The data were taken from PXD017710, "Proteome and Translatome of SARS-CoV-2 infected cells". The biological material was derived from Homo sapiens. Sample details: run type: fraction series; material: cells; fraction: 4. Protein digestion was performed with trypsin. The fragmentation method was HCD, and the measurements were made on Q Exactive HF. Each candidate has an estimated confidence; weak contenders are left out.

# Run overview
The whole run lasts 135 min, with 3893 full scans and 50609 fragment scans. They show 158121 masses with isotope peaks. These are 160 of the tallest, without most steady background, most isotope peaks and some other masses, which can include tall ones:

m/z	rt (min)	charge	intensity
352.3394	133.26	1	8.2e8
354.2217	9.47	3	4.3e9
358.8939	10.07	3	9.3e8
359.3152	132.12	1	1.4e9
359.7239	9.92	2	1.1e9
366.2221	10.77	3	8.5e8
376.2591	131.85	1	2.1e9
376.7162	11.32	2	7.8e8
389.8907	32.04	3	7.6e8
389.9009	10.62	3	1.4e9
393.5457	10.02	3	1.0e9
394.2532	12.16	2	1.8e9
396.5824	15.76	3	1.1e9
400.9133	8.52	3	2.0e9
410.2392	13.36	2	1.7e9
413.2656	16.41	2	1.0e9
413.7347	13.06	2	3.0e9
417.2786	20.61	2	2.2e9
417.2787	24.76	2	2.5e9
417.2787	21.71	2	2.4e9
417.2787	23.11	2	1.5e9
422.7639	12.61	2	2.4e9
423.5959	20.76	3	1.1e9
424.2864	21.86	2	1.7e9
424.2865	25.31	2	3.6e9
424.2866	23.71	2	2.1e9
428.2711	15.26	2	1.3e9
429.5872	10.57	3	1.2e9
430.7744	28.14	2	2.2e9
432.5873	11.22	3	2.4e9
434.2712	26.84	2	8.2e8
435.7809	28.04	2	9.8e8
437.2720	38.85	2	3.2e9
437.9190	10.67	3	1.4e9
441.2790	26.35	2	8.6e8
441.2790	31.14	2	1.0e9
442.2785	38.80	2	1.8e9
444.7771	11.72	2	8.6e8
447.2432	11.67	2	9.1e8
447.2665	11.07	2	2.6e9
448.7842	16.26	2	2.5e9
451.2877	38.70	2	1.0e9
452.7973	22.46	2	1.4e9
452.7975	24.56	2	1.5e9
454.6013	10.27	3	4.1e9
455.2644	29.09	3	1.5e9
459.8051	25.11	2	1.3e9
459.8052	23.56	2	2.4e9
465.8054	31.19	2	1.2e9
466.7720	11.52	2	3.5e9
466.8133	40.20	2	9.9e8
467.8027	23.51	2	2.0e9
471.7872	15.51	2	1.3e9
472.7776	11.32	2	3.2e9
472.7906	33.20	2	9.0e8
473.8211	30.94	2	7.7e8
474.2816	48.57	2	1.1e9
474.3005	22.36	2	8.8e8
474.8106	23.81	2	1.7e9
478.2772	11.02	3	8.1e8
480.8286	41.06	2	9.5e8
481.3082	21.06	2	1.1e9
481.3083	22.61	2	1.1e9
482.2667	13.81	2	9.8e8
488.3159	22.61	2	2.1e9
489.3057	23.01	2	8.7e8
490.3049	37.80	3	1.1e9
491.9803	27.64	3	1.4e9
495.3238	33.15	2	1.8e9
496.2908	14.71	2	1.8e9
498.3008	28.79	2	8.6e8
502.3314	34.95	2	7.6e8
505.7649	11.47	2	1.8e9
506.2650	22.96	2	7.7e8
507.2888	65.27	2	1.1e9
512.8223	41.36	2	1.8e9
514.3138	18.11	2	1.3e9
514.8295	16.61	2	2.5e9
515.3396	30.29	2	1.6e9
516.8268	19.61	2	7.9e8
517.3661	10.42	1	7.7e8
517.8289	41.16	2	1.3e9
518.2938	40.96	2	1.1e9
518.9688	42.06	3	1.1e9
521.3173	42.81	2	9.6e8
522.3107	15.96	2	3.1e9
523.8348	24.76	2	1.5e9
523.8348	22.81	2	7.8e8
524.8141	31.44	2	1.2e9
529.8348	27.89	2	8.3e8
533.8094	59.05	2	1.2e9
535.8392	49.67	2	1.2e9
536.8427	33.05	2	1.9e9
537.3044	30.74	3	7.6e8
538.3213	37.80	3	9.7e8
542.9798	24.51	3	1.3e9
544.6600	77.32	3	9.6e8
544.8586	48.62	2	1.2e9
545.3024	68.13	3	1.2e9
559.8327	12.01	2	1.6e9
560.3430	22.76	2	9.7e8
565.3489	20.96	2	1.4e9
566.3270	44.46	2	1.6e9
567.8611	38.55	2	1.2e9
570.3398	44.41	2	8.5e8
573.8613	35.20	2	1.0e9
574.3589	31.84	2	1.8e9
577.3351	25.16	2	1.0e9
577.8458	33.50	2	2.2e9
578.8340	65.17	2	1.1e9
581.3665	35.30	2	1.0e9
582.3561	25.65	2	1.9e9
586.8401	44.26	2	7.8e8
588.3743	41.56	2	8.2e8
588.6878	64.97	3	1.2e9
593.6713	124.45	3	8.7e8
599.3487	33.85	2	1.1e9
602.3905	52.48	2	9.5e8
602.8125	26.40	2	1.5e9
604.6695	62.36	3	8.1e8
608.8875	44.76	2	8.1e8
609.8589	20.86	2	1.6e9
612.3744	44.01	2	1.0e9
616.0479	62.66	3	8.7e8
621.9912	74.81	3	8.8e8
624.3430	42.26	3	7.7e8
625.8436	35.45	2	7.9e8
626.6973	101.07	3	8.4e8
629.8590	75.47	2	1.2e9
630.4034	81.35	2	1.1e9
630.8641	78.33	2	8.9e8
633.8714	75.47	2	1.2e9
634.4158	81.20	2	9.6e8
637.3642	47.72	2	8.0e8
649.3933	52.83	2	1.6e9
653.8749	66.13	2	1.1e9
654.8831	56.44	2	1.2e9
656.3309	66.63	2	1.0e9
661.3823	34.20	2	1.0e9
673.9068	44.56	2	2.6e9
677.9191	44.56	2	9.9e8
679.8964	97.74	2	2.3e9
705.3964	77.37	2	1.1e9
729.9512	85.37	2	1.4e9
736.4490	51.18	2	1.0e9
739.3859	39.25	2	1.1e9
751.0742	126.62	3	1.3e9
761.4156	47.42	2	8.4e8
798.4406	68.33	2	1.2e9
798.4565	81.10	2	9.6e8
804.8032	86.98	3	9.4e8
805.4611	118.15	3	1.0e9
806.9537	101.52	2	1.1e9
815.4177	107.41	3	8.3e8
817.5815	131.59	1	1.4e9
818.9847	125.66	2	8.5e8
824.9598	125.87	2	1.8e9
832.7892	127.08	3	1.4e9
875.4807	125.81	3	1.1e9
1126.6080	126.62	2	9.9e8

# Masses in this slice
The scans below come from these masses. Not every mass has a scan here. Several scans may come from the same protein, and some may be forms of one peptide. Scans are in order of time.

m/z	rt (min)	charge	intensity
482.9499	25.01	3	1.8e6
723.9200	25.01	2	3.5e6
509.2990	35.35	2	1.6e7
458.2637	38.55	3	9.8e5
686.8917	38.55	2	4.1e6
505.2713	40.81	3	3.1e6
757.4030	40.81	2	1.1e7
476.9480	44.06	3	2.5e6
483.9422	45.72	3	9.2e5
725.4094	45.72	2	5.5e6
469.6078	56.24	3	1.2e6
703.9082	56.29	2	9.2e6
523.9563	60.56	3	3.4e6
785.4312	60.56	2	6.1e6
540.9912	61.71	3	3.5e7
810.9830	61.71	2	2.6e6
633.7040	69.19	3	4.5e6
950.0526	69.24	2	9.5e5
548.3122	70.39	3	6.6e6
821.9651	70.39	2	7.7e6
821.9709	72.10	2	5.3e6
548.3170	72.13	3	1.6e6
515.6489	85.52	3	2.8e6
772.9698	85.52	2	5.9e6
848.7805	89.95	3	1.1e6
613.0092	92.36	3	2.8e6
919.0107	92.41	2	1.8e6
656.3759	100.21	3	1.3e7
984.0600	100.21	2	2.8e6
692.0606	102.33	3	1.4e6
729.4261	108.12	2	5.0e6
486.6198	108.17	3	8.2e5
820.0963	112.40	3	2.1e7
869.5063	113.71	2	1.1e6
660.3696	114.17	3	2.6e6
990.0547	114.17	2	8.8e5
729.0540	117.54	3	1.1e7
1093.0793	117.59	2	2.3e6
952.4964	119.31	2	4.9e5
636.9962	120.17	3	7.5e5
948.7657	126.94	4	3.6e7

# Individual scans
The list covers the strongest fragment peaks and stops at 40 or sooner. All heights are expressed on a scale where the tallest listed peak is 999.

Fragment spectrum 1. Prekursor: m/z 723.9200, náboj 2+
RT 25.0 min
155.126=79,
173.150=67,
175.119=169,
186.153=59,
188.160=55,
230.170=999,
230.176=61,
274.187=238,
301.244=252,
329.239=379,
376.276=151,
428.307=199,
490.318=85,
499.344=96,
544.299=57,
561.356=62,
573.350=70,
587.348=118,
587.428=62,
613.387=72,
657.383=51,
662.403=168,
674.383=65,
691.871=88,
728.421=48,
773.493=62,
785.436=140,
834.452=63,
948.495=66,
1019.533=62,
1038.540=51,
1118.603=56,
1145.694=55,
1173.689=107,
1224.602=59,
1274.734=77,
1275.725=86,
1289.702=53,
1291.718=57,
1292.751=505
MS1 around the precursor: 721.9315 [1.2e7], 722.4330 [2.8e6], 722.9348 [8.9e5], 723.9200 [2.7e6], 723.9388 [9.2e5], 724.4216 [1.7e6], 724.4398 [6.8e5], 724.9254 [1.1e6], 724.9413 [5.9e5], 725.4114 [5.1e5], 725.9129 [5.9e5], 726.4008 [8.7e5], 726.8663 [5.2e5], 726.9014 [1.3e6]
Call: (+229.16)-VVANGDTANK(+229.16) [secure]
Protein: Methylthioribose-1-phosphate isomerase (MRI1, Q9BV20)
Peak labels:
mz,ion
230.17,tag ion
301.24,a1
329.24,b1
376.28,y1
428.31,b2
490.32,y2
499.34,b3
561.36,y3
613.39,b4
662.40,y4
785.44,b6
834.45,y6
948.50,y7
1019.53,y8
1118.60,y9

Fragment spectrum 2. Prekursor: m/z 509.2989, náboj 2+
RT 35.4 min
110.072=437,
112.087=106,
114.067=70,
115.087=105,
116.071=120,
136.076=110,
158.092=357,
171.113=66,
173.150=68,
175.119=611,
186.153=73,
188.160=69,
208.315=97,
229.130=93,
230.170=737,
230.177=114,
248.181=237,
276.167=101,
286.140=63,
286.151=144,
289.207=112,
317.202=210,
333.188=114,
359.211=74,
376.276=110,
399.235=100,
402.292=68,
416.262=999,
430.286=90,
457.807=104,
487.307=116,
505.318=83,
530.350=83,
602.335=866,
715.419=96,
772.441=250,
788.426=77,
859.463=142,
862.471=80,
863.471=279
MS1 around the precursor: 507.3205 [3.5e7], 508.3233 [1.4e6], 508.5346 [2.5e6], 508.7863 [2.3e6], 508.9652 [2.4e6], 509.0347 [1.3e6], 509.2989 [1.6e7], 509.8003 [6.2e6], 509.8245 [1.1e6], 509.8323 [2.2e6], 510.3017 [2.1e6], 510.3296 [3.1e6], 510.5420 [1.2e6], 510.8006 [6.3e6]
Call: (+229.16)-SIGDLGAR [secure]
Protein: Methylthioribose-1-phosphate isomerase (MRI1, Q9BV20)
Peak labels:
mz,ion
112.09,imm R-NH3
158.09,y1-NH3
171.11,internal-IG
175.12,y1
229.13,y2-NH3
230.17,tag ion
286.14,internal-IGD
286.15,y3-NH3
289.21,a1
317.20,b1
399.24,y4-NH3
402.29,a2
416.26,y4
430.29,b2
487.31,b3
602.34,b4
715.42,b5
772.44,b6

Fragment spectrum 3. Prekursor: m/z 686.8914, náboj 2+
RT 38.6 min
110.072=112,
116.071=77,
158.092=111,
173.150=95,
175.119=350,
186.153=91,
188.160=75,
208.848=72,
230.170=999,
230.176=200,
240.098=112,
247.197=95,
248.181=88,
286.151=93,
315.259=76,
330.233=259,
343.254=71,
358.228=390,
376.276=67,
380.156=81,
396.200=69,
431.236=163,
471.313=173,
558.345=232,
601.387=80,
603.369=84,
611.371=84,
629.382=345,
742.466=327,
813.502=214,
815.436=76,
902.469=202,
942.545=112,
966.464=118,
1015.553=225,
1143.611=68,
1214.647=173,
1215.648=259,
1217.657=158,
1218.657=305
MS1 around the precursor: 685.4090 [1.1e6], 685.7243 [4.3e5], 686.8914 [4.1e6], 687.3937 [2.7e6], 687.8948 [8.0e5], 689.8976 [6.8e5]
Call: (+229.16)-QLSALAEQQR [secure]
Protein: Envoplakin (EVPL, Q92817) (or a close relative)
Peak labels:
mz,ion
158.09,y1-NH3
175.12,y1
230.17,tag ion
286.15,y2-NH3
330.23,a1
358.23,b1
431.24,y3
471.31,b2
558.35,b3
601.39,a4
611.37,b4-H2O
629.38,b4
742.47,b5
813.50,b6
815.44,y7
902.47,y8
942.55,b7
1015.55,y9

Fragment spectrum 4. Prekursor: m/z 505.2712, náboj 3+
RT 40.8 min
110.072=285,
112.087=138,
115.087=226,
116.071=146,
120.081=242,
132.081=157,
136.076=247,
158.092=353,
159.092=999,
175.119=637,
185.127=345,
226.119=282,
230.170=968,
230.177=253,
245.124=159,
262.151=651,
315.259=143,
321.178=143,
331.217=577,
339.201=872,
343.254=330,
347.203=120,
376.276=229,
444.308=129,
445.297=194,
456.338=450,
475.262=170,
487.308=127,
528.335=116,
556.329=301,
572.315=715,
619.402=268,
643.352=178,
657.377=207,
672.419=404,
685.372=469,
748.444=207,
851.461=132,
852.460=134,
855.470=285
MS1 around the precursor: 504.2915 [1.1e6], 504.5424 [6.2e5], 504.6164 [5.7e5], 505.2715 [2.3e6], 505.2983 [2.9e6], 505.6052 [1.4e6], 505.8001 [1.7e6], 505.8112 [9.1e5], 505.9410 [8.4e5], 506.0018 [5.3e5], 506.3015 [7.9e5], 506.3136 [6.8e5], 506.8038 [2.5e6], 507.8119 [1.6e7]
Call: (+229.16)-TPQEWAPQTAR [secure]
Protein: Torsin-1A-interacting protein 1 (TOR1AIP1, Q5JTV8)
Peak labels:
mz,ion
112.09,imm R-NH3
158.09,y1-NH3
159.09,imm W
175.12,y1
230.17,tag ion
331.22,b1
347.20,y3
475.26,y4
528.34,a3
556.33,b3
572.32,y5
643.35,y6
657.38,a4
685.37,b4

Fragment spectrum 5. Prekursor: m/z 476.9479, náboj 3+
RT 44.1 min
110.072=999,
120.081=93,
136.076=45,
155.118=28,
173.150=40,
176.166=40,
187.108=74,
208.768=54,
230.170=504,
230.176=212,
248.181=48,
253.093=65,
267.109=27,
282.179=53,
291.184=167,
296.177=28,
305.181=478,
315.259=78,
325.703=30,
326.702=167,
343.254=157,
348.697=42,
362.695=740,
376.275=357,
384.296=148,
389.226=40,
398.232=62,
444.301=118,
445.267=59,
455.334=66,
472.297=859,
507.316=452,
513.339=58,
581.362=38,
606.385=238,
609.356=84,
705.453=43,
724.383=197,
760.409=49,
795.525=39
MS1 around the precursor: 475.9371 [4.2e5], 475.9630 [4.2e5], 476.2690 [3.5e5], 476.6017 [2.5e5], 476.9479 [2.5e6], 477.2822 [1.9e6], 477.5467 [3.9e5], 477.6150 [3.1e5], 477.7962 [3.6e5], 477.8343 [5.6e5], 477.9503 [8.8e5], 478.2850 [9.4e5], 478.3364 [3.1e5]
Call: (+229.16)-IEHDVVMK(+229.16) [secure]
Protein: Leydig cell tumor 10 kDa protein homolog (C19orf53, Q9UNZ5)
Peak labels:
mz,ion
110.07,imm H
230.17,tag ion
253.09,internal-HD
267.11,internal-EH
296.18,b3-H2O++
305.18,b3++
315.26,a1
343.25,b1
362.70,b4++
376.28,y1
444.30,a2
472.30,b2
507.32,y2
581.36,a3
606.39,y3
609.36,b3
705.45,y4
724.38,b4

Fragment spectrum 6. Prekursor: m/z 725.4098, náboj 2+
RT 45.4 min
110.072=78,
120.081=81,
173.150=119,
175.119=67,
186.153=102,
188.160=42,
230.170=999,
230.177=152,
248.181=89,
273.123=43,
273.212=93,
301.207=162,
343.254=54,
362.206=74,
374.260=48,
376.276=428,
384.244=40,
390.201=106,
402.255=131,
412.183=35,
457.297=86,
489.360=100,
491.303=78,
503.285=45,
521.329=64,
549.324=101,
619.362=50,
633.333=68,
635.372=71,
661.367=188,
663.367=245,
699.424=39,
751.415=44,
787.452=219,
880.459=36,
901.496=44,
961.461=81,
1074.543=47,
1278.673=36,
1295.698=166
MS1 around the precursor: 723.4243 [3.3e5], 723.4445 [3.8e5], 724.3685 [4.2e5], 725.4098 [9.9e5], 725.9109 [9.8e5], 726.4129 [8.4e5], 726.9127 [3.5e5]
Call: (+229.16)-ATFNPAQDK(+229.16) [secure]
Protein: Podocalyxin (PODXL, O00592)
Peak labels:
mz,ion
120.08,imm F
230.17,tag ion
273.21,a1
301.21,b1
374.26,a2
376.28,y1
384.24,b2-H2O
402.26,b2
412.18,internal-PAQD
491.30,y2
521.33,a3
549.32,b3
619.36,y3
635.37,a4
663.37,b4
787.45,y5
901.50,y6
1074.54,b8

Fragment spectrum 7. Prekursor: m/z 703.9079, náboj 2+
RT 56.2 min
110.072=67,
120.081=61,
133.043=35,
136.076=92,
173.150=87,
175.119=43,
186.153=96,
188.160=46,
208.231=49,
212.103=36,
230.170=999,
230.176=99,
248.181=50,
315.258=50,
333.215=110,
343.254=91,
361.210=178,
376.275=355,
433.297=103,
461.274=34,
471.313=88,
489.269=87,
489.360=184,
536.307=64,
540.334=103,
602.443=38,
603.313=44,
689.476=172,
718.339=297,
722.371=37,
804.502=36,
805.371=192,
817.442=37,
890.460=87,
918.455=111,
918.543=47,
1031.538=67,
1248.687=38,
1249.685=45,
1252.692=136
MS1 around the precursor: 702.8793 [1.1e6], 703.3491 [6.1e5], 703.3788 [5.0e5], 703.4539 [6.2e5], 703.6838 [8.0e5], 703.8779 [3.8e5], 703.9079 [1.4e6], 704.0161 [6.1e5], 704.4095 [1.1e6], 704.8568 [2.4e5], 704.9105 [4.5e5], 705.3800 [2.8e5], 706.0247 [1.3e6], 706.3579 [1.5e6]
Call: (+229.16)-MQNDSILK(+229.16) [secure]
Protein: Torsin-1A-interacting protein 1 (TOR1AIP1, Q5JTV8)
Peak labels:
mz,ion
230.17,tag ion
333.22,a1
361.21,b1
376.28,y1
461.27,a2
489.27,b2
489.36,y2
602.44,y3
603.31,b3
689.48,y4
718.34,b4
804.50,y5
805.37,b5
890.46,a6
918.46,b6
918.54,y6
1031.54,b7

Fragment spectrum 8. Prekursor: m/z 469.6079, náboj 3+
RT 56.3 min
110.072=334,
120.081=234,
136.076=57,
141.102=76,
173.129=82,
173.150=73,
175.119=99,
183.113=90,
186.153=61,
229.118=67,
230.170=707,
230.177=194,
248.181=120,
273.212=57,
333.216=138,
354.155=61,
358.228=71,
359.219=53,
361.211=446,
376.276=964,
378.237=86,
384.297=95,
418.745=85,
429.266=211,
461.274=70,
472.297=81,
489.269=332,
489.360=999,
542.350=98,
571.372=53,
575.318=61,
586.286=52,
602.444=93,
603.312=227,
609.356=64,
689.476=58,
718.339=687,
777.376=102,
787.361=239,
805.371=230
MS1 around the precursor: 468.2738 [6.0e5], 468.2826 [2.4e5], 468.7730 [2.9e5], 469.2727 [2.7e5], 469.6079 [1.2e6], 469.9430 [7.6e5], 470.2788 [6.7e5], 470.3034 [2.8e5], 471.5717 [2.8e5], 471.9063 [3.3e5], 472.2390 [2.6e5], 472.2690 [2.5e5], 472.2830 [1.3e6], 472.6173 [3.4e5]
Same neutral mass as scan 7, at another charge and at about the same time. The peaks in common include that scan's b2, b3, b4, b5, y1, y2, y3 and y4.
Call: (+229.16)-MQNDSILK(+229.16) [secure]
Protein: Torsin-1A-interacting protein 1 (TOR1AIP1, Q5JTV8)
Peak labels:
mz,ion
230.17,tag ion
333.22,a1
361.21,b1
376.28,y1
461.27,a2
489.27,b2
489.36,y2
575.32,a3
586.29,b3-NH3
602.44,y3
603.31,b3
689.48,y4
718.34,b4
777.38,a5
787.36,b5-H2O
805.37,b5

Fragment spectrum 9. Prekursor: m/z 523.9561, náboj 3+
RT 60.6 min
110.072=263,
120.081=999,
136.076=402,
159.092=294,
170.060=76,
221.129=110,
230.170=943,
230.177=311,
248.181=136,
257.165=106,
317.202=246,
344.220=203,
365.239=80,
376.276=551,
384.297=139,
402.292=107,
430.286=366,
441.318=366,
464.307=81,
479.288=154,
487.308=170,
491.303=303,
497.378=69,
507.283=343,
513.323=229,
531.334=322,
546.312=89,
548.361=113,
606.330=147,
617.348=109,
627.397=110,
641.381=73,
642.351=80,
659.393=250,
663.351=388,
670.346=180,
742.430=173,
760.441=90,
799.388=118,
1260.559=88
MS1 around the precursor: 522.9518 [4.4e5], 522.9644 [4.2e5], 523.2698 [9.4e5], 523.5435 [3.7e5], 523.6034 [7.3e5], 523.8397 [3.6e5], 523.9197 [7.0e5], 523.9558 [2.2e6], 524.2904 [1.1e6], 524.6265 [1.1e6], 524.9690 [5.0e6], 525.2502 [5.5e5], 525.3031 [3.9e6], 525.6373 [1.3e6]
Call: (+229.16)-SLTQTFGDDK(+229.16) [secure]
Protein: DIS3-like exonuclease 2 (DIS3L2, Q8IYB7)
Peak labels:
mz,ion
120.08,imm F
230.17,tag ion
317.20,b1
376.28,y1
402.29,a2
430.29,b2
491.30,y2
513.32,b3-H2O
531.33,b3
606.33,y3
641.38,b4-H2O
659.39,b4
663.35,y4
742.43,b5-H2O
760.44,b5

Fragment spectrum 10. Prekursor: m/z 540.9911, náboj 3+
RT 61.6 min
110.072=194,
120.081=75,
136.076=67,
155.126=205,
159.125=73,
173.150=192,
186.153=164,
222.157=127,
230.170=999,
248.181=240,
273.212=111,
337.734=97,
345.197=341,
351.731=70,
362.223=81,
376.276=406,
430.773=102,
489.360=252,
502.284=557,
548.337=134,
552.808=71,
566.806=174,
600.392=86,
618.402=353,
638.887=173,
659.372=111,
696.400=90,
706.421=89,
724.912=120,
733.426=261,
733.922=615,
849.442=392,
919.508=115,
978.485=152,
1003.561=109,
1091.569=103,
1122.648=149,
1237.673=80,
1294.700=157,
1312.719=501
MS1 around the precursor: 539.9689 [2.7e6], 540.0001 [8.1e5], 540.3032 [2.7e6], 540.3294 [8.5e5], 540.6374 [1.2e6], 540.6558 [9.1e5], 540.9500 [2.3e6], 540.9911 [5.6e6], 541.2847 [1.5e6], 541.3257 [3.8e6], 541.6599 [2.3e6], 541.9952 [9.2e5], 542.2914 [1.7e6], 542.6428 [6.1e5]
Call: (+229.16)-DK(+229.16)WDELK(+229.16) [secure]
Protein: Podocalyxin (PODXL, O00592)
Peak labels:
mz,ion
230.17,tag ion
345.20,b1
351.73,b2++
376.28,y1
489.36,y2
502.28,b4++
566.81,b5++
600.39,y3-H2O
618.40,y3
638.89,y6++
659.37,internal-K(+229.16)WD
733.43,y4
919.51,y5
1003.56,b4

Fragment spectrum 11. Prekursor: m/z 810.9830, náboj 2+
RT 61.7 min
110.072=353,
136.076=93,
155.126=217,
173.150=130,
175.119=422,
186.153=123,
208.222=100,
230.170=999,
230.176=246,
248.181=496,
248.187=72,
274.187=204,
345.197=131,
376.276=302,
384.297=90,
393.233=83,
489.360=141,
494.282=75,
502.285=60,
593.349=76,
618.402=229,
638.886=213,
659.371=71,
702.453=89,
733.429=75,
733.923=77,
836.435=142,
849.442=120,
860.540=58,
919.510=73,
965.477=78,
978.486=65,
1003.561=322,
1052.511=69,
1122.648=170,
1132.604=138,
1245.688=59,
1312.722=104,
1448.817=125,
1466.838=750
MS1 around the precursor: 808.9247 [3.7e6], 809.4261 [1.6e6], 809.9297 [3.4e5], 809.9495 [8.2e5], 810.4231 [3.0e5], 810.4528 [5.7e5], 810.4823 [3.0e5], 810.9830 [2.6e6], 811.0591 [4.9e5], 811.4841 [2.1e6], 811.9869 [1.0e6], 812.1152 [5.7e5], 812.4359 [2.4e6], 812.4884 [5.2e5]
Same neutral mass as scan 10, at another charge and at about the same time. Shared peaks include that scan's b4, b4++, y1, y2, y3, y4, y5 and y6++.
Call: (+229.16)-DK(+229.16)WDELK(+229.16) [secure]
Protein: Podocalyxin (PODXL, O00592)
Peak labels:
mz,ion
230.17,tag ion
345.20,b1
376.28,y1
489.36,y2
502.29,b4++
618.40,y3
638.89,y6++
659.37,internal-K(+229.16)WD
702.45,b2
733.43,y4
860.54,a3
919.51,y5
1003.56,b4
1132.60,b5
1245.69,b6

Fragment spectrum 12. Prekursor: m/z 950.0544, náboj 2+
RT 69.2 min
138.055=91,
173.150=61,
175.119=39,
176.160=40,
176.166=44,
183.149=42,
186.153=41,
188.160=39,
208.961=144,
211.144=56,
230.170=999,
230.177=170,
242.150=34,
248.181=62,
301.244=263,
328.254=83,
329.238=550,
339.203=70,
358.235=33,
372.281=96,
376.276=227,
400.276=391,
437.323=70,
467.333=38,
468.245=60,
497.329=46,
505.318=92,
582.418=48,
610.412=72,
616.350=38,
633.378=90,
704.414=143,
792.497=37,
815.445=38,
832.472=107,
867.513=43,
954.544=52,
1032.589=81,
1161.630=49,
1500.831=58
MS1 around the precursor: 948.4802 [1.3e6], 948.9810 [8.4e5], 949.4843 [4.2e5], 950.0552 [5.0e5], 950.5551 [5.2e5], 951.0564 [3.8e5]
Call: (+229.16)-VAPLQESIQAQEK(+229.16) [secure]
Protein: Envoplakin (EVPL, Q92817)
Peak labels:
mz,ion
183.15,internal-PL-CO
211.14,internal-PL
230.17,tag ion
242.15,internal-LQ
301.24,a1
329.24,b1
339.20,internal-PLQ
372.28,a2
376.28,y1
400.28,b2
468.25,internal-PLQE
497.33,b3
505.32,y2
582.42,a4
610.41,b4
616.35,y3-NH3
633.38,y3
704.41,y4
815.45,y5-NH3
832.47,y5
867.51,b6
954.54,b7
1032.59,y7
1161.63,y8

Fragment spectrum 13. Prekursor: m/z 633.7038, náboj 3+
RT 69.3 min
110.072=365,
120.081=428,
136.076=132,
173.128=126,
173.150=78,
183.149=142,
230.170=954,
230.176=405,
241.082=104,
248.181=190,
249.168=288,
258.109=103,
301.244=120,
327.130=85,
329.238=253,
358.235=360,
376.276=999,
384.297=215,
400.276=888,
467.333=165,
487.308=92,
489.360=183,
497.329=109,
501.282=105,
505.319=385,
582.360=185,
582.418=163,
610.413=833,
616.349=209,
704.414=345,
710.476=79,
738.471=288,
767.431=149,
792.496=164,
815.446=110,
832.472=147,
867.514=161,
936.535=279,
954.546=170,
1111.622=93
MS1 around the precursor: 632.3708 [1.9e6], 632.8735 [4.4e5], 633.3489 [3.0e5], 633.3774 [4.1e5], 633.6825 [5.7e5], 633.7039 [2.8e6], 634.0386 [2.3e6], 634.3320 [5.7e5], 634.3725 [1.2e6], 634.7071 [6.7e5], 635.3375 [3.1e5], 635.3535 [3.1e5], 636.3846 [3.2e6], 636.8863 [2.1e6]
The same neutral mass as scan 12, in a different charge state and at about the same time. Recurring here: that scan's b3, b4, b6, b7, y1, y2, y4 and y5.
Call: (+229.16)-VAPLQESIQAQEK(+229.16) [secure]
Protein: Envoplakin (EVPL, Q92817)
Peak labels:
mz,ion
230.17,tag ion
258.11,internal-QE
301.24,a1
329.24,b1
376.28,y1
400.28,b2
487.31,y2-H2O
497.33,b3
505.32,y2
582.42,a4
610.41,b4
616.35,y3-NH3
704.41,y4
710.48,a5
738.47,b5
815.45,y5-NH3
832.47,y5
867.51,b6
936.54,b7-H2O
954.55,b7

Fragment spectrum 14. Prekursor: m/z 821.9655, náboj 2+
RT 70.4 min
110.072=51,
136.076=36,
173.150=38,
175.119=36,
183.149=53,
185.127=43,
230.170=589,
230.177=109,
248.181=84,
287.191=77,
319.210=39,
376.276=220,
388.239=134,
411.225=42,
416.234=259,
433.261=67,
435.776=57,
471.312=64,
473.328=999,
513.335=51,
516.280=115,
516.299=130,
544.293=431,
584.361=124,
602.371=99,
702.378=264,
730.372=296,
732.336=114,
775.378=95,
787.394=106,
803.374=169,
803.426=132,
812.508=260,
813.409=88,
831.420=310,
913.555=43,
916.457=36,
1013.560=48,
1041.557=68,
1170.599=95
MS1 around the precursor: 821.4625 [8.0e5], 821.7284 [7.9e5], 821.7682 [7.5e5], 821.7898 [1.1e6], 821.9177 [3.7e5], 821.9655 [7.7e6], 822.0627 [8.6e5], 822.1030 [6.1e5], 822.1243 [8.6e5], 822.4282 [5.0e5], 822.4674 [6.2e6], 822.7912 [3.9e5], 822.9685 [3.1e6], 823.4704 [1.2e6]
Call: (+229.16)-GEQWTPIEPK(+229.16) [secure]
Protein: Cytochrome b-245 light chain (CYBA, P13498)
Peak labels:
mz,ion
230.17,tag ion
287.19,b1
376.28,y1
388.24,a2
416.23,b2
473.33,y2
516.30,a3
544.29,b3
584.36,y3-H2O
602.37,y3
702.38,a4
730.37,b4
803.43,a5
812.51,y5
813.41,b5-H2O
831.42,b5
913.56,y6
1013.56,a7
1041.56,b7
1170.60,b8

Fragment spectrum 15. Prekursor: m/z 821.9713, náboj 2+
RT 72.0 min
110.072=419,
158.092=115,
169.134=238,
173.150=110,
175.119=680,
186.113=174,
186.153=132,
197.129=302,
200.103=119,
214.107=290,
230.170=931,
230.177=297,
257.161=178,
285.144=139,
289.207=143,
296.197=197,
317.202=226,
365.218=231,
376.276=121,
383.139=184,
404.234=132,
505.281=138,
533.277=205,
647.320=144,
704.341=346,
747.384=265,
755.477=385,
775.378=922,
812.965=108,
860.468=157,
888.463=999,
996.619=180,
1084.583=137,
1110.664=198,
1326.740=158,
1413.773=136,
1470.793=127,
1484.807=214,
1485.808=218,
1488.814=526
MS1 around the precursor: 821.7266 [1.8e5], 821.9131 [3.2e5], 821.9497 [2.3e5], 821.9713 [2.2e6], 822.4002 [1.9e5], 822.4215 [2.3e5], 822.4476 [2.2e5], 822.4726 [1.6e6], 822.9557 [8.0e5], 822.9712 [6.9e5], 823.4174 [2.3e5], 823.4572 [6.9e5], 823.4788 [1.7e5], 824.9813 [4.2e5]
Call: (+229.16)-SSENGALPVVSVVR [secure]
Protein: Exosome complex component CSL4 (EXOSC1, Q9Y3B2)
Peak labels:
mz,ion
158.09,y1-NH3
169.13,internal-PV-CO
175.12,y1
197.13,internal-PV
230.17,tag ion
257.16,y2-NH3
289.21,a1
296.20,internal-PVV
317.20,b1
404.23,b2
505.28,a3
533.28,b3
647.32,b4
704.34,b5
747.38,a6
755.48,y7
775.38,b6
812.97,precursor-H2O++
860.47,a7
888.46,b7
996.62,y10
1084.58,b9
1110.66,y11
1326.74,y13

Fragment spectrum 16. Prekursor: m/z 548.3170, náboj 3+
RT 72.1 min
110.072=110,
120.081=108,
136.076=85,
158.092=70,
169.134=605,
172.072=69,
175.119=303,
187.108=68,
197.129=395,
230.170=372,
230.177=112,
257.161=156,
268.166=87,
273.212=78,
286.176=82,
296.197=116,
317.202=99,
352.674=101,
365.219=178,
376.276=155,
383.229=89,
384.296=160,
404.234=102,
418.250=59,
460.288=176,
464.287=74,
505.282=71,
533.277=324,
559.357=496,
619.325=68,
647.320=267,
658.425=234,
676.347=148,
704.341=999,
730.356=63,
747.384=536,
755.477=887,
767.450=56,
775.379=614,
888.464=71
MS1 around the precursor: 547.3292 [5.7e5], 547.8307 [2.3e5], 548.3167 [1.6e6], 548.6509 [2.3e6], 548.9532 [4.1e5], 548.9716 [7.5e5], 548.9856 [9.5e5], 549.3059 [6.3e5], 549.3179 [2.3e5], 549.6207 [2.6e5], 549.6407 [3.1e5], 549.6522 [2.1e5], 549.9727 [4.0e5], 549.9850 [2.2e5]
Same neutral mass as scan 15, at another charge and at about the same time. The peaks in common include that scan's b2, b3, b4, b5, b6, b7, y1 and y7.
Call: (+229.16)-SSENGALPVVSVVR [secure]
Protein: Exosome complex component CSL4 (EXOSC1, Q9Y3B2)
Peak labels:
mz,ion
158.09,y1-NH3
169.13,internal-PV-CO
172.07,internal-NG
175.12,y1
187.11,internal-VS
197.13,internal-PV
230.17,tag ion
257.16,y2-NH3
268.17,internal-VVS-H2O
286.18,internal-VVS
296.20,internal-PVV
317.20,b1
383.23,internal-PVVS
404.23,b2
460.29,y4
505.28,a3
533.28,b3
559.36,y5
619.33,a4
647.32,b4
658.43,y6
676.35,a5
704.34,b5
747.38,a6
755.48,y7
775.38,b6
888.46,b7

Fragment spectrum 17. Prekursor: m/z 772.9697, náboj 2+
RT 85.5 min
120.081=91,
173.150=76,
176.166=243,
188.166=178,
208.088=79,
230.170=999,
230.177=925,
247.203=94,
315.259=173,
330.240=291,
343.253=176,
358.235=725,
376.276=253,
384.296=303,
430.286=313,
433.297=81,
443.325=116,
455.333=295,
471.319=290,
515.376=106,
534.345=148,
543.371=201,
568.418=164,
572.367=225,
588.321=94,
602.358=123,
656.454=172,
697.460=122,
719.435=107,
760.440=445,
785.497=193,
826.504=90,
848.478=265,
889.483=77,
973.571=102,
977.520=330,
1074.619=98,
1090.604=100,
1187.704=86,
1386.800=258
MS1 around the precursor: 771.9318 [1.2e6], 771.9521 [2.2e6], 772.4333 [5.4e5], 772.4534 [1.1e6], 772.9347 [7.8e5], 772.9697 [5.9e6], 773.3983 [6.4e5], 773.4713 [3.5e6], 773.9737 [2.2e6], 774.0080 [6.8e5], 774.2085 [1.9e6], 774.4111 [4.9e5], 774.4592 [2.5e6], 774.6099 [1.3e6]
Call: (+229.16)-ISILEPETGK(+229.16) [secure]
Protein: Envoplakin (EVPL, Q92817)
Peak labels:
mz,ion
230.17,tag ion
315.26,a1
343.25,b1
376.28,y1
430.29,b2
433.30,y2
515.38,a3
534.35,y3
543.37,b3
656.45,b4
760.44,y5
785.50,b5
889.48,y6

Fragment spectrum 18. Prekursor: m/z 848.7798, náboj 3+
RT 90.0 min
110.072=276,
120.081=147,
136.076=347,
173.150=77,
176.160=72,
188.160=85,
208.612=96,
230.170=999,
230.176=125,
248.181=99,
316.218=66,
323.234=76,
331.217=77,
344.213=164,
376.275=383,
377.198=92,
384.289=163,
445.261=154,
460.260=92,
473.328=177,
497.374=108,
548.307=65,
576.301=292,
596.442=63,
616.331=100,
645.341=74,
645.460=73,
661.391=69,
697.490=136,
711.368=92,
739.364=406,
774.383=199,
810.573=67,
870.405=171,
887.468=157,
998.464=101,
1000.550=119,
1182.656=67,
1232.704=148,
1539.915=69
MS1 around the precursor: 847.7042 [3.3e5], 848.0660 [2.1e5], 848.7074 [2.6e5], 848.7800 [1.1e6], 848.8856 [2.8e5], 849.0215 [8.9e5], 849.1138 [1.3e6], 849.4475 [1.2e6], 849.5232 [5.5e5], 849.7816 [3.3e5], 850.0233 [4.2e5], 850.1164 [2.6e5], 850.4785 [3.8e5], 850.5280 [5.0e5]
Call: (+229.16)-NTMYMQNTVSLEEELRK(+229.16) [secure]
Protein: Protein Hook homolog 3 (HOOK3, Q86VS8)
Peak labels:
mz,ion
136.08,imm Y
230.17,tag ion
316.22,a1
323.23,y3++
344.21,b1
376.28,y1
445.26,b2
548.31,a3
576.30,b3
645.46,y3
711.37,a4
739.36,b4
870.41,b5
998.46,b6
1232.70,y8

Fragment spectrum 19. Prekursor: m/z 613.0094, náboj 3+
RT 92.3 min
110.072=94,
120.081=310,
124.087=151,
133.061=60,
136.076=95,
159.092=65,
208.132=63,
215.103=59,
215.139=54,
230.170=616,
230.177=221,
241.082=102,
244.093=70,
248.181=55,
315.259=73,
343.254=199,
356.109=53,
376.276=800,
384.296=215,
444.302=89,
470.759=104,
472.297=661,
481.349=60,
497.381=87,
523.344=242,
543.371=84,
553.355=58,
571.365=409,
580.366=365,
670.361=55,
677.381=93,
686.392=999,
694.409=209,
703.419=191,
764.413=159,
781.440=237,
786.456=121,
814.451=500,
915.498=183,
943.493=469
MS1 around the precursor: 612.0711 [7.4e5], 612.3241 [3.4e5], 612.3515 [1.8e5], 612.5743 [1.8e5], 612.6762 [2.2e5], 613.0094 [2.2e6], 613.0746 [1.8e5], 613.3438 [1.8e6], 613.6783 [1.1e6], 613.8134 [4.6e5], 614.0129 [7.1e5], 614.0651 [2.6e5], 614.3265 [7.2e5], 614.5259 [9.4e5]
Call: (+229.16)-LEVDQELSNGFK(+229.16) [secure]
Protein: Torsin-1A-interacting protein 1 (TOR1AIP1, Q5JTV8)
Peak labels:
mz,ion
120.08,imm F
215.10,internal-VD
230.17,tag ion
244.09,internal-DQ
315.26,a1
343.25,b1
376.28,y1
444.30,a2
472.30,b2
523.34,y2
543.37,a3
553.36,b3-H2O
571.37,b3
580.37,y3
677.38,y4-NH3
686.39,b4
694.41,y4
764.41,y5-NH3
781.44,y5
786.46,a5
814.45,b5
915.50,a6
943.49,b6

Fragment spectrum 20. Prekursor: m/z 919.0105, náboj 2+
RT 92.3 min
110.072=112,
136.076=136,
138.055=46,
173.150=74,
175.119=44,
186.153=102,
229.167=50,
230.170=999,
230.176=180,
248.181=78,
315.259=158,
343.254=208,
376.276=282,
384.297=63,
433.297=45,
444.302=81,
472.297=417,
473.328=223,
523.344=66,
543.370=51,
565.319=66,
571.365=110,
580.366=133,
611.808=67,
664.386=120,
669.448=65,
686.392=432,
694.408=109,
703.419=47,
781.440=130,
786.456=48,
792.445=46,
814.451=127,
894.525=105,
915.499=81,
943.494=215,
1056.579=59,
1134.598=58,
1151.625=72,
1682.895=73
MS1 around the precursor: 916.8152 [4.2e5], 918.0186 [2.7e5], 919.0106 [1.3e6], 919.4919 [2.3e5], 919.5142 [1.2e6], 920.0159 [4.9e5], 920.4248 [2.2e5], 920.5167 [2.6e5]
The same neutral mass as scan 19, at another charge and at about the same time. Recurring here: that scan's b4, b5, b6, y1, y2, y3, y4 and y5.
Call: (+229.16)-LEVDQELSNGFK(+229.16) [secure]
Protein: Torsin-1A-interacting protein 1 (TOR1AIP1, Q5JTV8)
Peak labels:
mz,ion
230.17,tag ion
315.26,a1
343.25,b1
376.28,y1
444.30,a2
472.30,b2
523.34,y2
543.37,a3
571.37,b3
580.37,y3
686.39,b4
694.41,y4
781.44,y5
786.46,a5
814.45,b5
894.53,y6
915.50,a6
943.49,b6
1056.58,b7
1134.60,y8-NH3
1151.63,y8

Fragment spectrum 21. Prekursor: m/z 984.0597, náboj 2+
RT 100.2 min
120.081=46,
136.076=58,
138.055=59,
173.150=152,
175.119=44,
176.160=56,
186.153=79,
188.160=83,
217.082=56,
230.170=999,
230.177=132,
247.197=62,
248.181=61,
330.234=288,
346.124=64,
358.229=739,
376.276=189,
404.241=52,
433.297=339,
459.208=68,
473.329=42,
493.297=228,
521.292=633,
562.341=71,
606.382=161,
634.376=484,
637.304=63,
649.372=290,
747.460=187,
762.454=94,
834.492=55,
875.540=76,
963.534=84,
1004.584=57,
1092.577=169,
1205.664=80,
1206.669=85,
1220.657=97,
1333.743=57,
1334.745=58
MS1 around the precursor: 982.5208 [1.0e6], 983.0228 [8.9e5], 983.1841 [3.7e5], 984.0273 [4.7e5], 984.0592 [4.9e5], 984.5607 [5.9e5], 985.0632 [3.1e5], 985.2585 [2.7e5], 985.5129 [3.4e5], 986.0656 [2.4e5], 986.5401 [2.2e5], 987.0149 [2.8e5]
Call: (+229.16)-QYIISEELISEGK(+229.16) [secure]
Protein: ADP-sugar pyrophosphatase (NUDT5, Q9UKK9)
Peak labels:
mz,ion
136.08,imm Y
217.08,internal-SE
230.17,tag ion
330.23,a1
346.12,internal-SEE
358.23,b1
376.28,y1
433.30,y2
459.21,internal-ISEE
493.30,a2
521.29,b2
562.34,y3
606.38,a3
634.38,b3
649.37,y4
747.46,b4
762.45,y5
834.49,b5
875.54,y6
963.53,b6
1004.58,y7
1092.58,b7
1205.66,b8
1206.67,b8 13C
1220.66,y9
1333.74,y10
1334.75,y10 13C

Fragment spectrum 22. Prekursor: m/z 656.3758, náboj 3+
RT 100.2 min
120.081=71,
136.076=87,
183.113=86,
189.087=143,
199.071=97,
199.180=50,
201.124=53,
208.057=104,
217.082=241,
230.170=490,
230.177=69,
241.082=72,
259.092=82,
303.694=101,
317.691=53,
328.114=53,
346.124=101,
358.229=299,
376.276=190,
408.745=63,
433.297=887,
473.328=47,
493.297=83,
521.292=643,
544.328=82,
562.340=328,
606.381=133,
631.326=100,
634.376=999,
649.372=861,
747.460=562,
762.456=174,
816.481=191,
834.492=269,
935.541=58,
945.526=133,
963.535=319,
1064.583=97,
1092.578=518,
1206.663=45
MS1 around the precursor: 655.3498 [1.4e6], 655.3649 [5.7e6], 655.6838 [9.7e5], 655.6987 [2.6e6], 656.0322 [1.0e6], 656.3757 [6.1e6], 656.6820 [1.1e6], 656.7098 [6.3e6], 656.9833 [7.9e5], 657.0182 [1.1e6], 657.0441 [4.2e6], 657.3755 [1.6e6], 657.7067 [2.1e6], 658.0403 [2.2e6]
The same neutral mass as scan 21, at another charge and at about the same time. Shared peaks include scan 21's b5, b6, b7, y1, y2, y3, y4 and y5.
Call: (+229.16)-QYIISEELISEGK(+229.16) [secure]
Protein: ADP-sugar pyrophosphatase (NUDT5, Q9UKK9)
Peak labels:
mz,ion
136.08,imm Y
183.11,internal-IS-H2O
189.09,internal-SE-CO
199.07,internal-SE-H2O
201.12,internal-IS
217.08,internal-SE
230.17,tag ion
241.08,internal-EE-H2O
259.09,internal-EE
328.11,internal-SEE-H2O
346.12,internal-SEE
358.23,b1
376.28,y1
433.30,y2
493.30,a2
521.29,b2
544.33,y3-H2O
562.34,y3
606.38,a3
634.38,b3
649.37,y4
747.46,b4
762.46,y5
816.48,b5-H2O
834.49,b5
935.54,a6
945.53,b6-H2O
963.54,b6
1064.58,a7
1092.58,b7

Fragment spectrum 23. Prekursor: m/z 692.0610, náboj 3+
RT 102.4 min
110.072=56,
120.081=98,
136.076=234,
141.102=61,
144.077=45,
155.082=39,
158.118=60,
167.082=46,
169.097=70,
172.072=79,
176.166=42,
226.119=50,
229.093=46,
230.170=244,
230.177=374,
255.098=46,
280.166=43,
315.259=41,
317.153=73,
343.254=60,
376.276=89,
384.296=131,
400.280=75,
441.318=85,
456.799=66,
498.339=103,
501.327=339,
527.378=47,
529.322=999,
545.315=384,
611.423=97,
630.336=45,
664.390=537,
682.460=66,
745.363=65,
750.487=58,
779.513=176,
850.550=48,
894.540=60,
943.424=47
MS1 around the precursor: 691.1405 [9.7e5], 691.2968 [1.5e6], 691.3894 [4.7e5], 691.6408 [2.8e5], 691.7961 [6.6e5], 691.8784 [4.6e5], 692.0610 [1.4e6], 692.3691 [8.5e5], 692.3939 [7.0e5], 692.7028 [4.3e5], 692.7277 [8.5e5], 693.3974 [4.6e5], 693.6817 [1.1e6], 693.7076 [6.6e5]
Call: no peptide assigned

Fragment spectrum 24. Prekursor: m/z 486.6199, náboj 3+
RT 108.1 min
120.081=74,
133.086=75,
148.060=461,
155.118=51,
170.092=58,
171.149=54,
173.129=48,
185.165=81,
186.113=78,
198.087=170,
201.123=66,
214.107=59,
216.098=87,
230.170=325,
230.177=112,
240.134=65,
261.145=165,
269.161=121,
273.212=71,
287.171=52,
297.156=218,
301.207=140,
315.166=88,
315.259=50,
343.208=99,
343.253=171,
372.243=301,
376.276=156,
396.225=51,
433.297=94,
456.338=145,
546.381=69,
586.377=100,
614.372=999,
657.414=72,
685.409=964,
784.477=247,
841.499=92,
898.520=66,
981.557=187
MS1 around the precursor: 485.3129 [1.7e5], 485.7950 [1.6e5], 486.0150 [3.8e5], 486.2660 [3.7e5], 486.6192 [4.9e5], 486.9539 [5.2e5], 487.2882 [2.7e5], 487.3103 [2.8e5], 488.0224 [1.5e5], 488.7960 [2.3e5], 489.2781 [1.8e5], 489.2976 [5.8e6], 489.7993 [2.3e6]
Call: (+229.16)-AALEAVGGTVVLE [secure]
Protein: Large ribosomal subunit protein bL12m (MRPL12, P52815)
Peak labels:
mz,ion
148.06,y1
173.13,internal-TV-CO
198.09,internal-GGT-H2O
201.12,internal-TV
216.10,internal-GGT
230.17,tag ion
261.15,y2
273.21,a1
301.21,b1
315.17,internal-VGGT
372.24,b2
586.38,a4
614.37,b4
657.41,a5
685.41,b5
784.48,b6
841.50,b7
898.52,b8
981.56,b9-H2O

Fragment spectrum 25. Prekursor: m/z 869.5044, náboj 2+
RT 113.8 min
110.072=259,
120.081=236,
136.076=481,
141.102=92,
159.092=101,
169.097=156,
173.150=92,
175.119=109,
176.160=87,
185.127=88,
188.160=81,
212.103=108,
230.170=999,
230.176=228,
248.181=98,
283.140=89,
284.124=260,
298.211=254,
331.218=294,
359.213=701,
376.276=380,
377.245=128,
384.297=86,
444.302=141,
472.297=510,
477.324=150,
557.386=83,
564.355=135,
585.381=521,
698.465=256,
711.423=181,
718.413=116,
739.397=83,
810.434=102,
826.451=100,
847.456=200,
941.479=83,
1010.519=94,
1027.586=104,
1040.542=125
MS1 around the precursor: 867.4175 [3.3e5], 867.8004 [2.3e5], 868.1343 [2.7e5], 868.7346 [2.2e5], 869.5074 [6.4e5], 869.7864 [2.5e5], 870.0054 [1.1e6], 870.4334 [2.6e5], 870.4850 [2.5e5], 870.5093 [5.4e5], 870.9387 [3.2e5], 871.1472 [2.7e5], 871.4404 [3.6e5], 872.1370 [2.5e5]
Call: (+229.16)-EILLVDDFSTK(+229.16) [secure]
Protein: Polypeptide N-acetylgalactosaminyltransferase 5 (GALNT5, Q7Z7M9)
Peak labels:
mz,ion
120.08,imm F
230.17,tag ion
331.22,a1
359.21,b1
376.28,y1
444.30,a2
472.30,b2
477.32,y2
557.39,a3
564.36,y3
585.38,b3
698.47,b4
711.42,y4
826.45,y5
941.48,y6
1027.59,b7
1040.54,y7

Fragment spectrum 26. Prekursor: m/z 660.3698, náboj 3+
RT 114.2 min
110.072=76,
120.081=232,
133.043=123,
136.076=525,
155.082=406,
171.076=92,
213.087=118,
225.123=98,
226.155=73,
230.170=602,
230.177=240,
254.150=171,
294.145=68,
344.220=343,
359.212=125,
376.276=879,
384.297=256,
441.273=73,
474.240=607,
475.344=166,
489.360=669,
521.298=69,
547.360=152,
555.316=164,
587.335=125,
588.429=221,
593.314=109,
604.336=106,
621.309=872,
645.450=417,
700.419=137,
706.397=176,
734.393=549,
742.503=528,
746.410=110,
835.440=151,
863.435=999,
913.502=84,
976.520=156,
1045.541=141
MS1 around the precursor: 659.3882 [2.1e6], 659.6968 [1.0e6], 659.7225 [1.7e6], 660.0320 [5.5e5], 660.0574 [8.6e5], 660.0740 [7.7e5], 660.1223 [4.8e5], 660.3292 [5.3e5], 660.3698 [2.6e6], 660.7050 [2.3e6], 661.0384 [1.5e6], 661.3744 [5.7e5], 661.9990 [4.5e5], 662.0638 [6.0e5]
Call: (+229.16)-EDFIELC(+57.02)TPGVIK(+229.16) [secure]
Protein: Glucocorticoid receptor (NR3C1, P04150)
Peak labels:
mz,ion
120.08,imm F
133.04,imm C(cam)
155.08,internal-PG
230.17,tag ion
254.15,internal-PGV
359.21,b1
376.28,y1
474.24,b2
489.36,y2
588.43,y3
593.31,a3
621.31,b3
645.45,y4
706.40,a4
734.39,b4
742.50,y5
835.44,a5
863.44,b5
976.52,b6

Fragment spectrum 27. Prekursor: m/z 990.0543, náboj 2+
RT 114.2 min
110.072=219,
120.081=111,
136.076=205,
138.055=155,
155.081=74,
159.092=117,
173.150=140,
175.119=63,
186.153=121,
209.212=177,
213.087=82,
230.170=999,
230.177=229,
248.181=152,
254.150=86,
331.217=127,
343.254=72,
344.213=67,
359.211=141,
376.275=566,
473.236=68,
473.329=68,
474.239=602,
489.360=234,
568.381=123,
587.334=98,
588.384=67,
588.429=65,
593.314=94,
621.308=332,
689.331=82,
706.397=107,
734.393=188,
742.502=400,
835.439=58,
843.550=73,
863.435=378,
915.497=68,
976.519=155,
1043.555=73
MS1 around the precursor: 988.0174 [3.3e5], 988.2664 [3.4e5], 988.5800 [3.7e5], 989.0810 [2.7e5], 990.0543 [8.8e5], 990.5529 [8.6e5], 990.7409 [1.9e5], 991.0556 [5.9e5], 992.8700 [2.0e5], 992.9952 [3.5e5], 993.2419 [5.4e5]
Same neutral mass as scan 26, at another charge and at about the same time. The peaks in common include that scan's b3, b4, b5, b6, y1, y2, y3 and y5.
Call: (+229.16)-EDFIELC(+57.02)TPGVIK(+229.16) [secure]
Protein: Glucocorticoid receptor (NR3C1, P04150)
Peak labels:
mz,ion
120.08,imm F
155.08,internal-PG
230.17,tag ion
254.15,internal-PGV
331.22,a1
359.21,b1
376.28,y1
474.24,b2
489.36,y2
588.43,y3
593.31,a3
621.31,b3
706.40,a4
734.39,b4
742.50,y5
835.44,a5
843.55,y6
863.44,b5
976.52,b6

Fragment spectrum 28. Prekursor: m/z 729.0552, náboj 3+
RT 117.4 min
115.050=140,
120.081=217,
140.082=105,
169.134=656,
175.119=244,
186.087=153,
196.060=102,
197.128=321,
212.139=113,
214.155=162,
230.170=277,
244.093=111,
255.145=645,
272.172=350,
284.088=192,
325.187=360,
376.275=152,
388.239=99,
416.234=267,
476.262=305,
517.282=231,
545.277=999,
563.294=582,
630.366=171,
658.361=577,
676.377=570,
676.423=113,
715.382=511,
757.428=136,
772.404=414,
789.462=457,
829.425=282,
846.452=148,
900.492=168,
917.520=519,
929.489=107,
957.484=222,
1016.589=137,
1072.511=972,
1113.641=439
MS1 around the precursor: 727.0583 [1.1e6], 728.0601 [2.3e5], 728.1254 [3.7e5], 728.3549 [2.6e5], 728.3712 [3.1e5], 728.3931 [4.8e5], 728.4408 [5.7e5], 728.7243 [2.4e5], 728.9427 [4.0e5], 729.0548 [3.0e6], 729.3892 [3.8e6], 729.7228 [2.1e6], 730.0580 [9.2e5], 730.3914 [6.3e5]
Call: (+229.16)-GEELGGGQDPVQLLSGFPR [secure]
Protein: UBX domain-containing protein 1 (UBXN1, Q04323)
Peak labels:
mz,ion
115.05,internal-GG
120.08,imm F
169.13,internal-PV-CO
175.12,y1
186.09,internal-GQ
197.13,internal-PV
230.17,tag ion
244.09,internal-QD
255.15,y2-NH3
272.17,y2
325.19,internal-PVQ
388.24,a2
416.23,b2
476.26,y4
517.28,a3
545.28,b3
563.29,y5
630.37,a4
658.36,b4
676.38,y6
715.38,b5
772.40,b6
789.46,y7
829.43,b7
900.49,y8-NH3
917.52,y8
929.49,a8
957.48,b8
1016.59,y9
1072.51,b9
1113.64,y10

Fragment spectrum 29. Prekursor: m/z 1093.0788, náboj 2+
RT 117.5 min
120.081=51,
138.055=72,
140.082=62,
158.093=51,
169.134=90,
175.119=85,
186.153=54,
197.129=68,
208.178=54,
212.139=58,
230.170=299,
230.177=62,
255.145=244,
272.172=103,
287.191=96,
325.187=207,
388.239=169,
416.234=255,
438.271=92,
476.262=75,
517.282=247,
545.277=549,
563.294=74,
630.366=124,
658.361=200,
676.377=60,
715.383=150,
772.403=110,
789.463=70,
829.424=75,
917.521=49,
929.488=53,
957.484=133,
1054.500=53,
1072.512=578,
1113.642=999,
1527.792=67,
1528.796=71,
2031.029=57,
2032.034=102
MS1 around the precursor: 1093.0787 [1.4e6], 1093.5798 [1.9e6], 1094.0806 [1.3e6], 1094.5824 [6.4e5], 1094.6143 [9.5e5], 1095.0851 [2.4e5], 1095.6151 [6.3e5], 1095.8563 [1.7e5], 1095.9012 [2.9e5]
The same neutral mass as scan 28, at another charge and at about the same time. Shared peaks include that scan's y1, y2, y4, y5, y6, y7, y8 and y10.
Call: (+229.16)-GEELGGGQDPVQLLSGFPR [secure]
Protein: UBX domain-containing protein 1 (UBXN1, Q04323)
Peak labels:
mz,ion
120.08,imm F
158.09,y1-NH3
169.13,internal-PV-CO
175.12,y1
197.13,internal-PV
230.17,tag ion
255.15,y2-NH3
272.17,y2
287.19,b1
325.19,internal-PVQ
388.24,a2
416.23,b2
438.27,internal-PVQL
476.26,y4
517.28,a3
545.28,b3
563.29,y5
630.37,a4
658.36,b4
676.38,y6
715.38,b5
772.40,b6
789.46,y7
829.42,b7
917.52,y8
929.49,a8
957.48,b8
1054.50,b9-H2O
1072.51,b9
1113.64,y10
1527.79,y15
1528.80,y15 13C

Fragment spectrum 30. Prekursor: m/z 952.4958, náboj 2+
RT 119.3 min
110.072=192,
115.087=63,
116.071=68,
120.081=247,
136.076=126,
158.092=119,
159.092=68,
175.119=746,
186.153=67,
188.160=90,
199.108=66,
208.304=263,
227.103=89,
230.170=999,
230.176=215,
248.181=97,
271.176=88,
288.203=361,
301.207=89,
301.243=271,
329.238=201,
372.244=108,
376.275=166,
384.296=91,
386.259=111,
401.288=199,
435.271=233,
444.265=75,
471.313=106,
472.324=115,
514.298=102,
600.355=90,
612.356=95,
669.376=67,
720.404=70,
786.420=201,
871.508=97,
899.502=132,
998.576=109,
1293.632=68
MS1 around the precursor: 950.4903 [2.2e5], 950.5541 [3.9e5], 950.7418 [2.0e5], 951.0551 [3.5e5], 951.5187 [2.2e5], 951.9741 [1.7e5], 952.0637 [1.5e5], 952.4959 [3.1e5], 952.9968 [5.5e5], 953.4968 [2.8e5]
Call: (+229.16)-VGPEGPMGTELGDFLR [secure]
Protein: Non-receptor tyrosine-protein kinase TNK1 (TNK1, Q13470)
Peak labels:
mz,ion
120.08,imm F
158.09,y1-NH3
175.12,y1
230.17,tag ion
271.18,y2-NH3
288.20,y2
301.24,a1
329.24,b1
386.26,b2
435.27,y3
612.36,b4
669.38,b5
720.40,y6

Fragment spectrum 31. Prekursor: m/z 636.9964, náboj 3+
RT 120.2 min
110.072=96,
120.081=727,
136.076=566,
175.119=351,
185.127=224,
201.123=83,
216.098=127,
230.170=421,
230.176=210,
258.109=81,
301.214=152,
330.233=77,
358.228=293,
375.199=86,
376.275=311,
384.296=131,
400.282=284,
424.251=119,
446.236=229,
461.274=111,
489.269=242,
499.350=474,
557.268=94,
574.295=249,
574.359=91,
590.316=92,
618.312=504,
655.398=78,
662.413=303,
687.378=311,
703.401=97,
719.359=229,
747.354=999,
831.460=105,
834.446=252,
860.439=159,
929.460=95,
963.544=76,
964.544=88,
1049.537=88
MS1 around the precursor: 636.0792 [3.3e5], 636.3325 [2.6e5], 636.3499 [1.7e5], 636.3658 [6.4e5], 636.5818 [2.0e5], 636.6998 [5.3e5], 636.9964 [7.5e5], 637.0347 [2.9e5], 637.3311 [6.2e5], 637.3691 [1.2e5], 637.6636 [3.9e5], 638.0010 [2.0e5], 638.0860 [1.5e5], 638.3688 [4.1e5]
Call: (+229.16)-QMEQ(+0.98)ISQFLQAAER [secure]
Protein: Transgelin-2 (TAGLN2, P37802)
Peak labels:
mz,ion
120.08,imm F
175.12,y1
201.12,internal-IS
216.10,internal-SQ
230.17,tag ion
330.23,a1
358.23,b1
375.20,y3
446.24,y4
461.27,a2
489.27,b2
557.27,y5-NH3
574.30,y5
590.32,a3
618.31,b3
687.38,y6
719.36,a4
747.35,b4
834.45,y7
860.44,b5
929.46,b6-H2O
1049.54,y9

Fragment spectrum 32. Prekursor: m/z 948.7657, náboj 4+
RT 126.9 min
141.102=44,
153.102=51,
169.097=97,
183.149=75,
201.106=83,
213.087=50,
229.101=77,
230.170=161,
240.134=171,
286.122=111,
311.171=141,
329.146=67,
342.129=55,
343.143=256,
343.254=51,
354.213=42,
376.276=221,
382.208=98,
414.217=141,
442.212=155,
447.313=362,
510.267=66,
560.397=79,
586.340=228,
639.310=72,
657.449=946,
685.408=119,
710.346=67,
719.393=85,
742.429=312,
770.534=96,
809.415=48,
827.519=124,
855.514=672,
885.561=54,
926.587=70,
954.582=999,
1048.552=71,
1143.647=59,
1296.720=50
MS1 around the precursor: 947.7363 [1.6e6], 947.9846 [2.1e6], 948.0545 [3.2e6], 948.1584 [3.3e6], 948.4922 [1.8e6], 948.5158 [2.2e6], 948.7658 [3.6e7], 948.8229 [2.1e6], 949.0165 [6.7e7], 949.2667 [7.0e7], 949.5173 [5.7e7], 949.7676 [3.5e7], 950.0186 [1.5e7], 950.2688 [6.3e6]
Call: (+229.16)-IQDVGLVPMGGVMSGAVPAAAAQEAVEEDIPIAK(+229.16) [probable]
Protein: Large ribosomal subunit protein bL12m (MRPL12, P52815)
Peak labels:
mz,ion
141.10,internal-PA-CO
169.10,internal-PA
201.11,internal-PM-CO
229.10,internal-PM
230.17,tag ion
240.13,internal-PAA
286.12,internal-PMG
311.17,internal-PAAA
329.15,internal-AQE
343.14,internal-PMGG
343.25,b1
376.28,y1
382.21,internal-PAAAA
442.21,internal-PMGGV
447.31,y2
510.27,internal-PAAAAQ
560.40,y3
586.34,b3
657.45,y4
685.41,b4
742.43,b5
770.53,y5
827.52,a6
855.51,b6
885.56,y6
926.59,a7
954.58,b7
1143.65,y8
1296.72,b11

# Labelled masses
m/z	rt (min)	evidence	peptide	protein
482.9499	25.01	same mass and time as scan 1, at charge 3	(+229.16)-VVANGDTANK(+229.16)	MRI1
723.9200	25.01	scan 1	(+229.16)-VVANGDTANK(+229.16)	MRI1
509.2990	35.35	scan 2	(+229.16)-SIGDLGAR	MRI1
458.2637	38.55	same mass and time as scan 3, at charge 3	(+229.16)-QLSALAEQQR	EVPL (or a close relative)
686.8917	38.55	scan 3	(+229.16)-QLSALAEQQR	EVPL (or a close relative)
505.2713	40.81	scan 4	(+229.16)-TPQEWAPQTAR	TOR1AIP1
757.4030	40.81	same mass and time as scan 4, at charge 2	(+229.16)-TPQEWAPQTAR	TOR1AIP1
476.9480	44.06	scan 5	(+229.16)-IEHDVVMK(+229.16)	C19orf53
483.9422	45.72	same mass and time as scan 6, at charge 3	(+229.16)-ATFNPAQDK(+229.16)	PODXL
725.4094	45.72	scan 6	(+229.16)-ATFNPAQDK(+229.16)	PODXL
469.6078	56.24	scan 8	(+229.16)-MQNDSILK(+229.16)	TOR1AIP1
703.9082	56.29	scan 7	(+229.16)-MQNDSILK(+229.16)	TOR1AIP1
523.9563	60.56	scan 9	(+229.16)-SLTQTFGDDK(+229.16)	DIS3L2
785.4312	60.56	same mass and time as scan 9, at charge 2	(+229.16)-SLTQTFGDDK(+229.16)	DIS3L2
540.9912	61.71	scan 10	(+229.16)-DK(+229.16)WDELK(+229.16)	PODXL
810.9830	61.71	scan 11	(+229.16)-DK(+229.16)WDELK(+229.16)	PODXL
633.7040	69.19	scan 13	(+229.16)-VAPLQESIQAQEK(+229.16)	EVPL
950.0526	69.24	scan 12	(+229.16)-VAPLQESIQAQEK(+229.16)	EVPL
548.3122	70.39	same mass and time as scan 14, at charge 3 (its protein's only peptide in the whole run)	(+229.16)-GEQWTPIEPK(+229.16)	CYBA (rests on one peptide)
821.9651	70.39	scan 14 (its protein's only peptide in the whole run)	(+229.16)-GEQWTPIEPK(+229.16)	CYBA (rests on one peptide)
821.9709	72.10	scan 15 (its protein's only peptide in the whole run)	(+229.16)-SSENGALPVVSVVR	EXOSC1 (rests on one peptide)
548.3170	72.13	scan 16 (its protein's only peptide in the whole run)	(+229.16)-SSENGALPVVSVVR	EXOSC1 (rests on one peptide)
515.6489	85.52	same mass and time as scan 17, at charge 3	(+229.16)-ISILEPETGK(+229.16)	EVPL
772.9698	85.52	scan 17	(+229.16)-ISILEPETGK(+229.16)	EVPL
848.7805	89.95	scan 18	(+229.16)-NTMYMQNTVSLEEELRK(+229.16)	HOOK3
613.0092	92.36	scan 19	(+229.16)-LEVDQELSNGFK(+229.16)	TOR1AIP1
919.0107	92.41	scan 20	(+229.16)-LEVDQELSNGFK(+229.16)	TOR1AIP1
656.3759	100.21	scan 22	(+229.16)-QYIISEELISEGK(+229.16)	NUDT5
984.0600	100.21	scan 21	(+229.16)-QYIISEELISEGK(+229.16)	NUDT5
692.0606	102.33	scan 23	unknown	-
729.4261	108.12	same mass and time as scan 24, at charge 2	(+229.16)-AALEAVGGTVVLE	MRPL12
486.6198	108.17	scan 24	(+229.16)-AALEAVGGTVVLE	MRPL12
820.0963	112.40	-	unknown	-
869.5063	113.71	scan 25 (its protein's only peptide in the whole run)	(+229.16)-EILLVDDFSTK(+229.16)	GALNT5 (rests on one peptide)
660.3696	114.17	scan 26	(+229.16)-EDFIELC(+57.02)TPGVIK(+229.16)	NR3C1
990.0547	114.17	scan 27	(+229.16)-EDFIELC(+57.02)TPGVIK(+229.16)	NR3C1
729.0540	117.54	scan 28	(+229.16)-GEELGGGQDPVQLLSGFPR	UBXN1
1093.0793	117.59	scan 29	(+229.16)-GEELGGGQDPVQLLSGFPR	UBXN1
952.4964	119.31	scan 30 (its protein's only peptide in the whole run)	(+229.16)-VGPEGPMGTELGDFLR	TNK1 (rests on one peptide)
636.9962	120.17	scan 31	(+229.16)-QMEQ(+0.98)ISQFLQAAER	TAGLN2
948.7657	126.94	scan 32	(+229.16)-IQDVGLVPMGGVMSGAVPAAAAQEAVEEDIPIAK(+229.16)	MRPL12

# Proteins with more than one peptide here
- Scans 1 and 2: 2 peptides of Methylthioribose-1-phosphate isomerase (MRI1, Q9BV20). These scans cover residues 142-149 and 250-259 of its 369 residues.
- Scans 3, 12, 13 and 17: 3 peptides of Envoplakin (EVPL, Q92817). These scans cover residues 238-247, 846-858 and 1686-1695 of its 2033 residues. 1 of the peptides could also come from a close relative.
- Scans 4, 7, 8, 19 and 20: 3 peptides of Torsin-1A-interacting protein 1 (TOR1AIP1, Q5JTV8). These scans cover residues 286-296, 301-308 and 459-470 of its 583 residues.
- Scans 6, 10 and 11: 2 peptides of Podocalyxin (PODXL, O00592). These scans cover residues 386-394 and 430-436 of its 558 residues.
- Scans 24 and 32: 2 peptides of Large ribosomal subunit protein bL12m (MRPL12, P52815). These scans cover residues 92-125 and 186-198 of its 198 residues.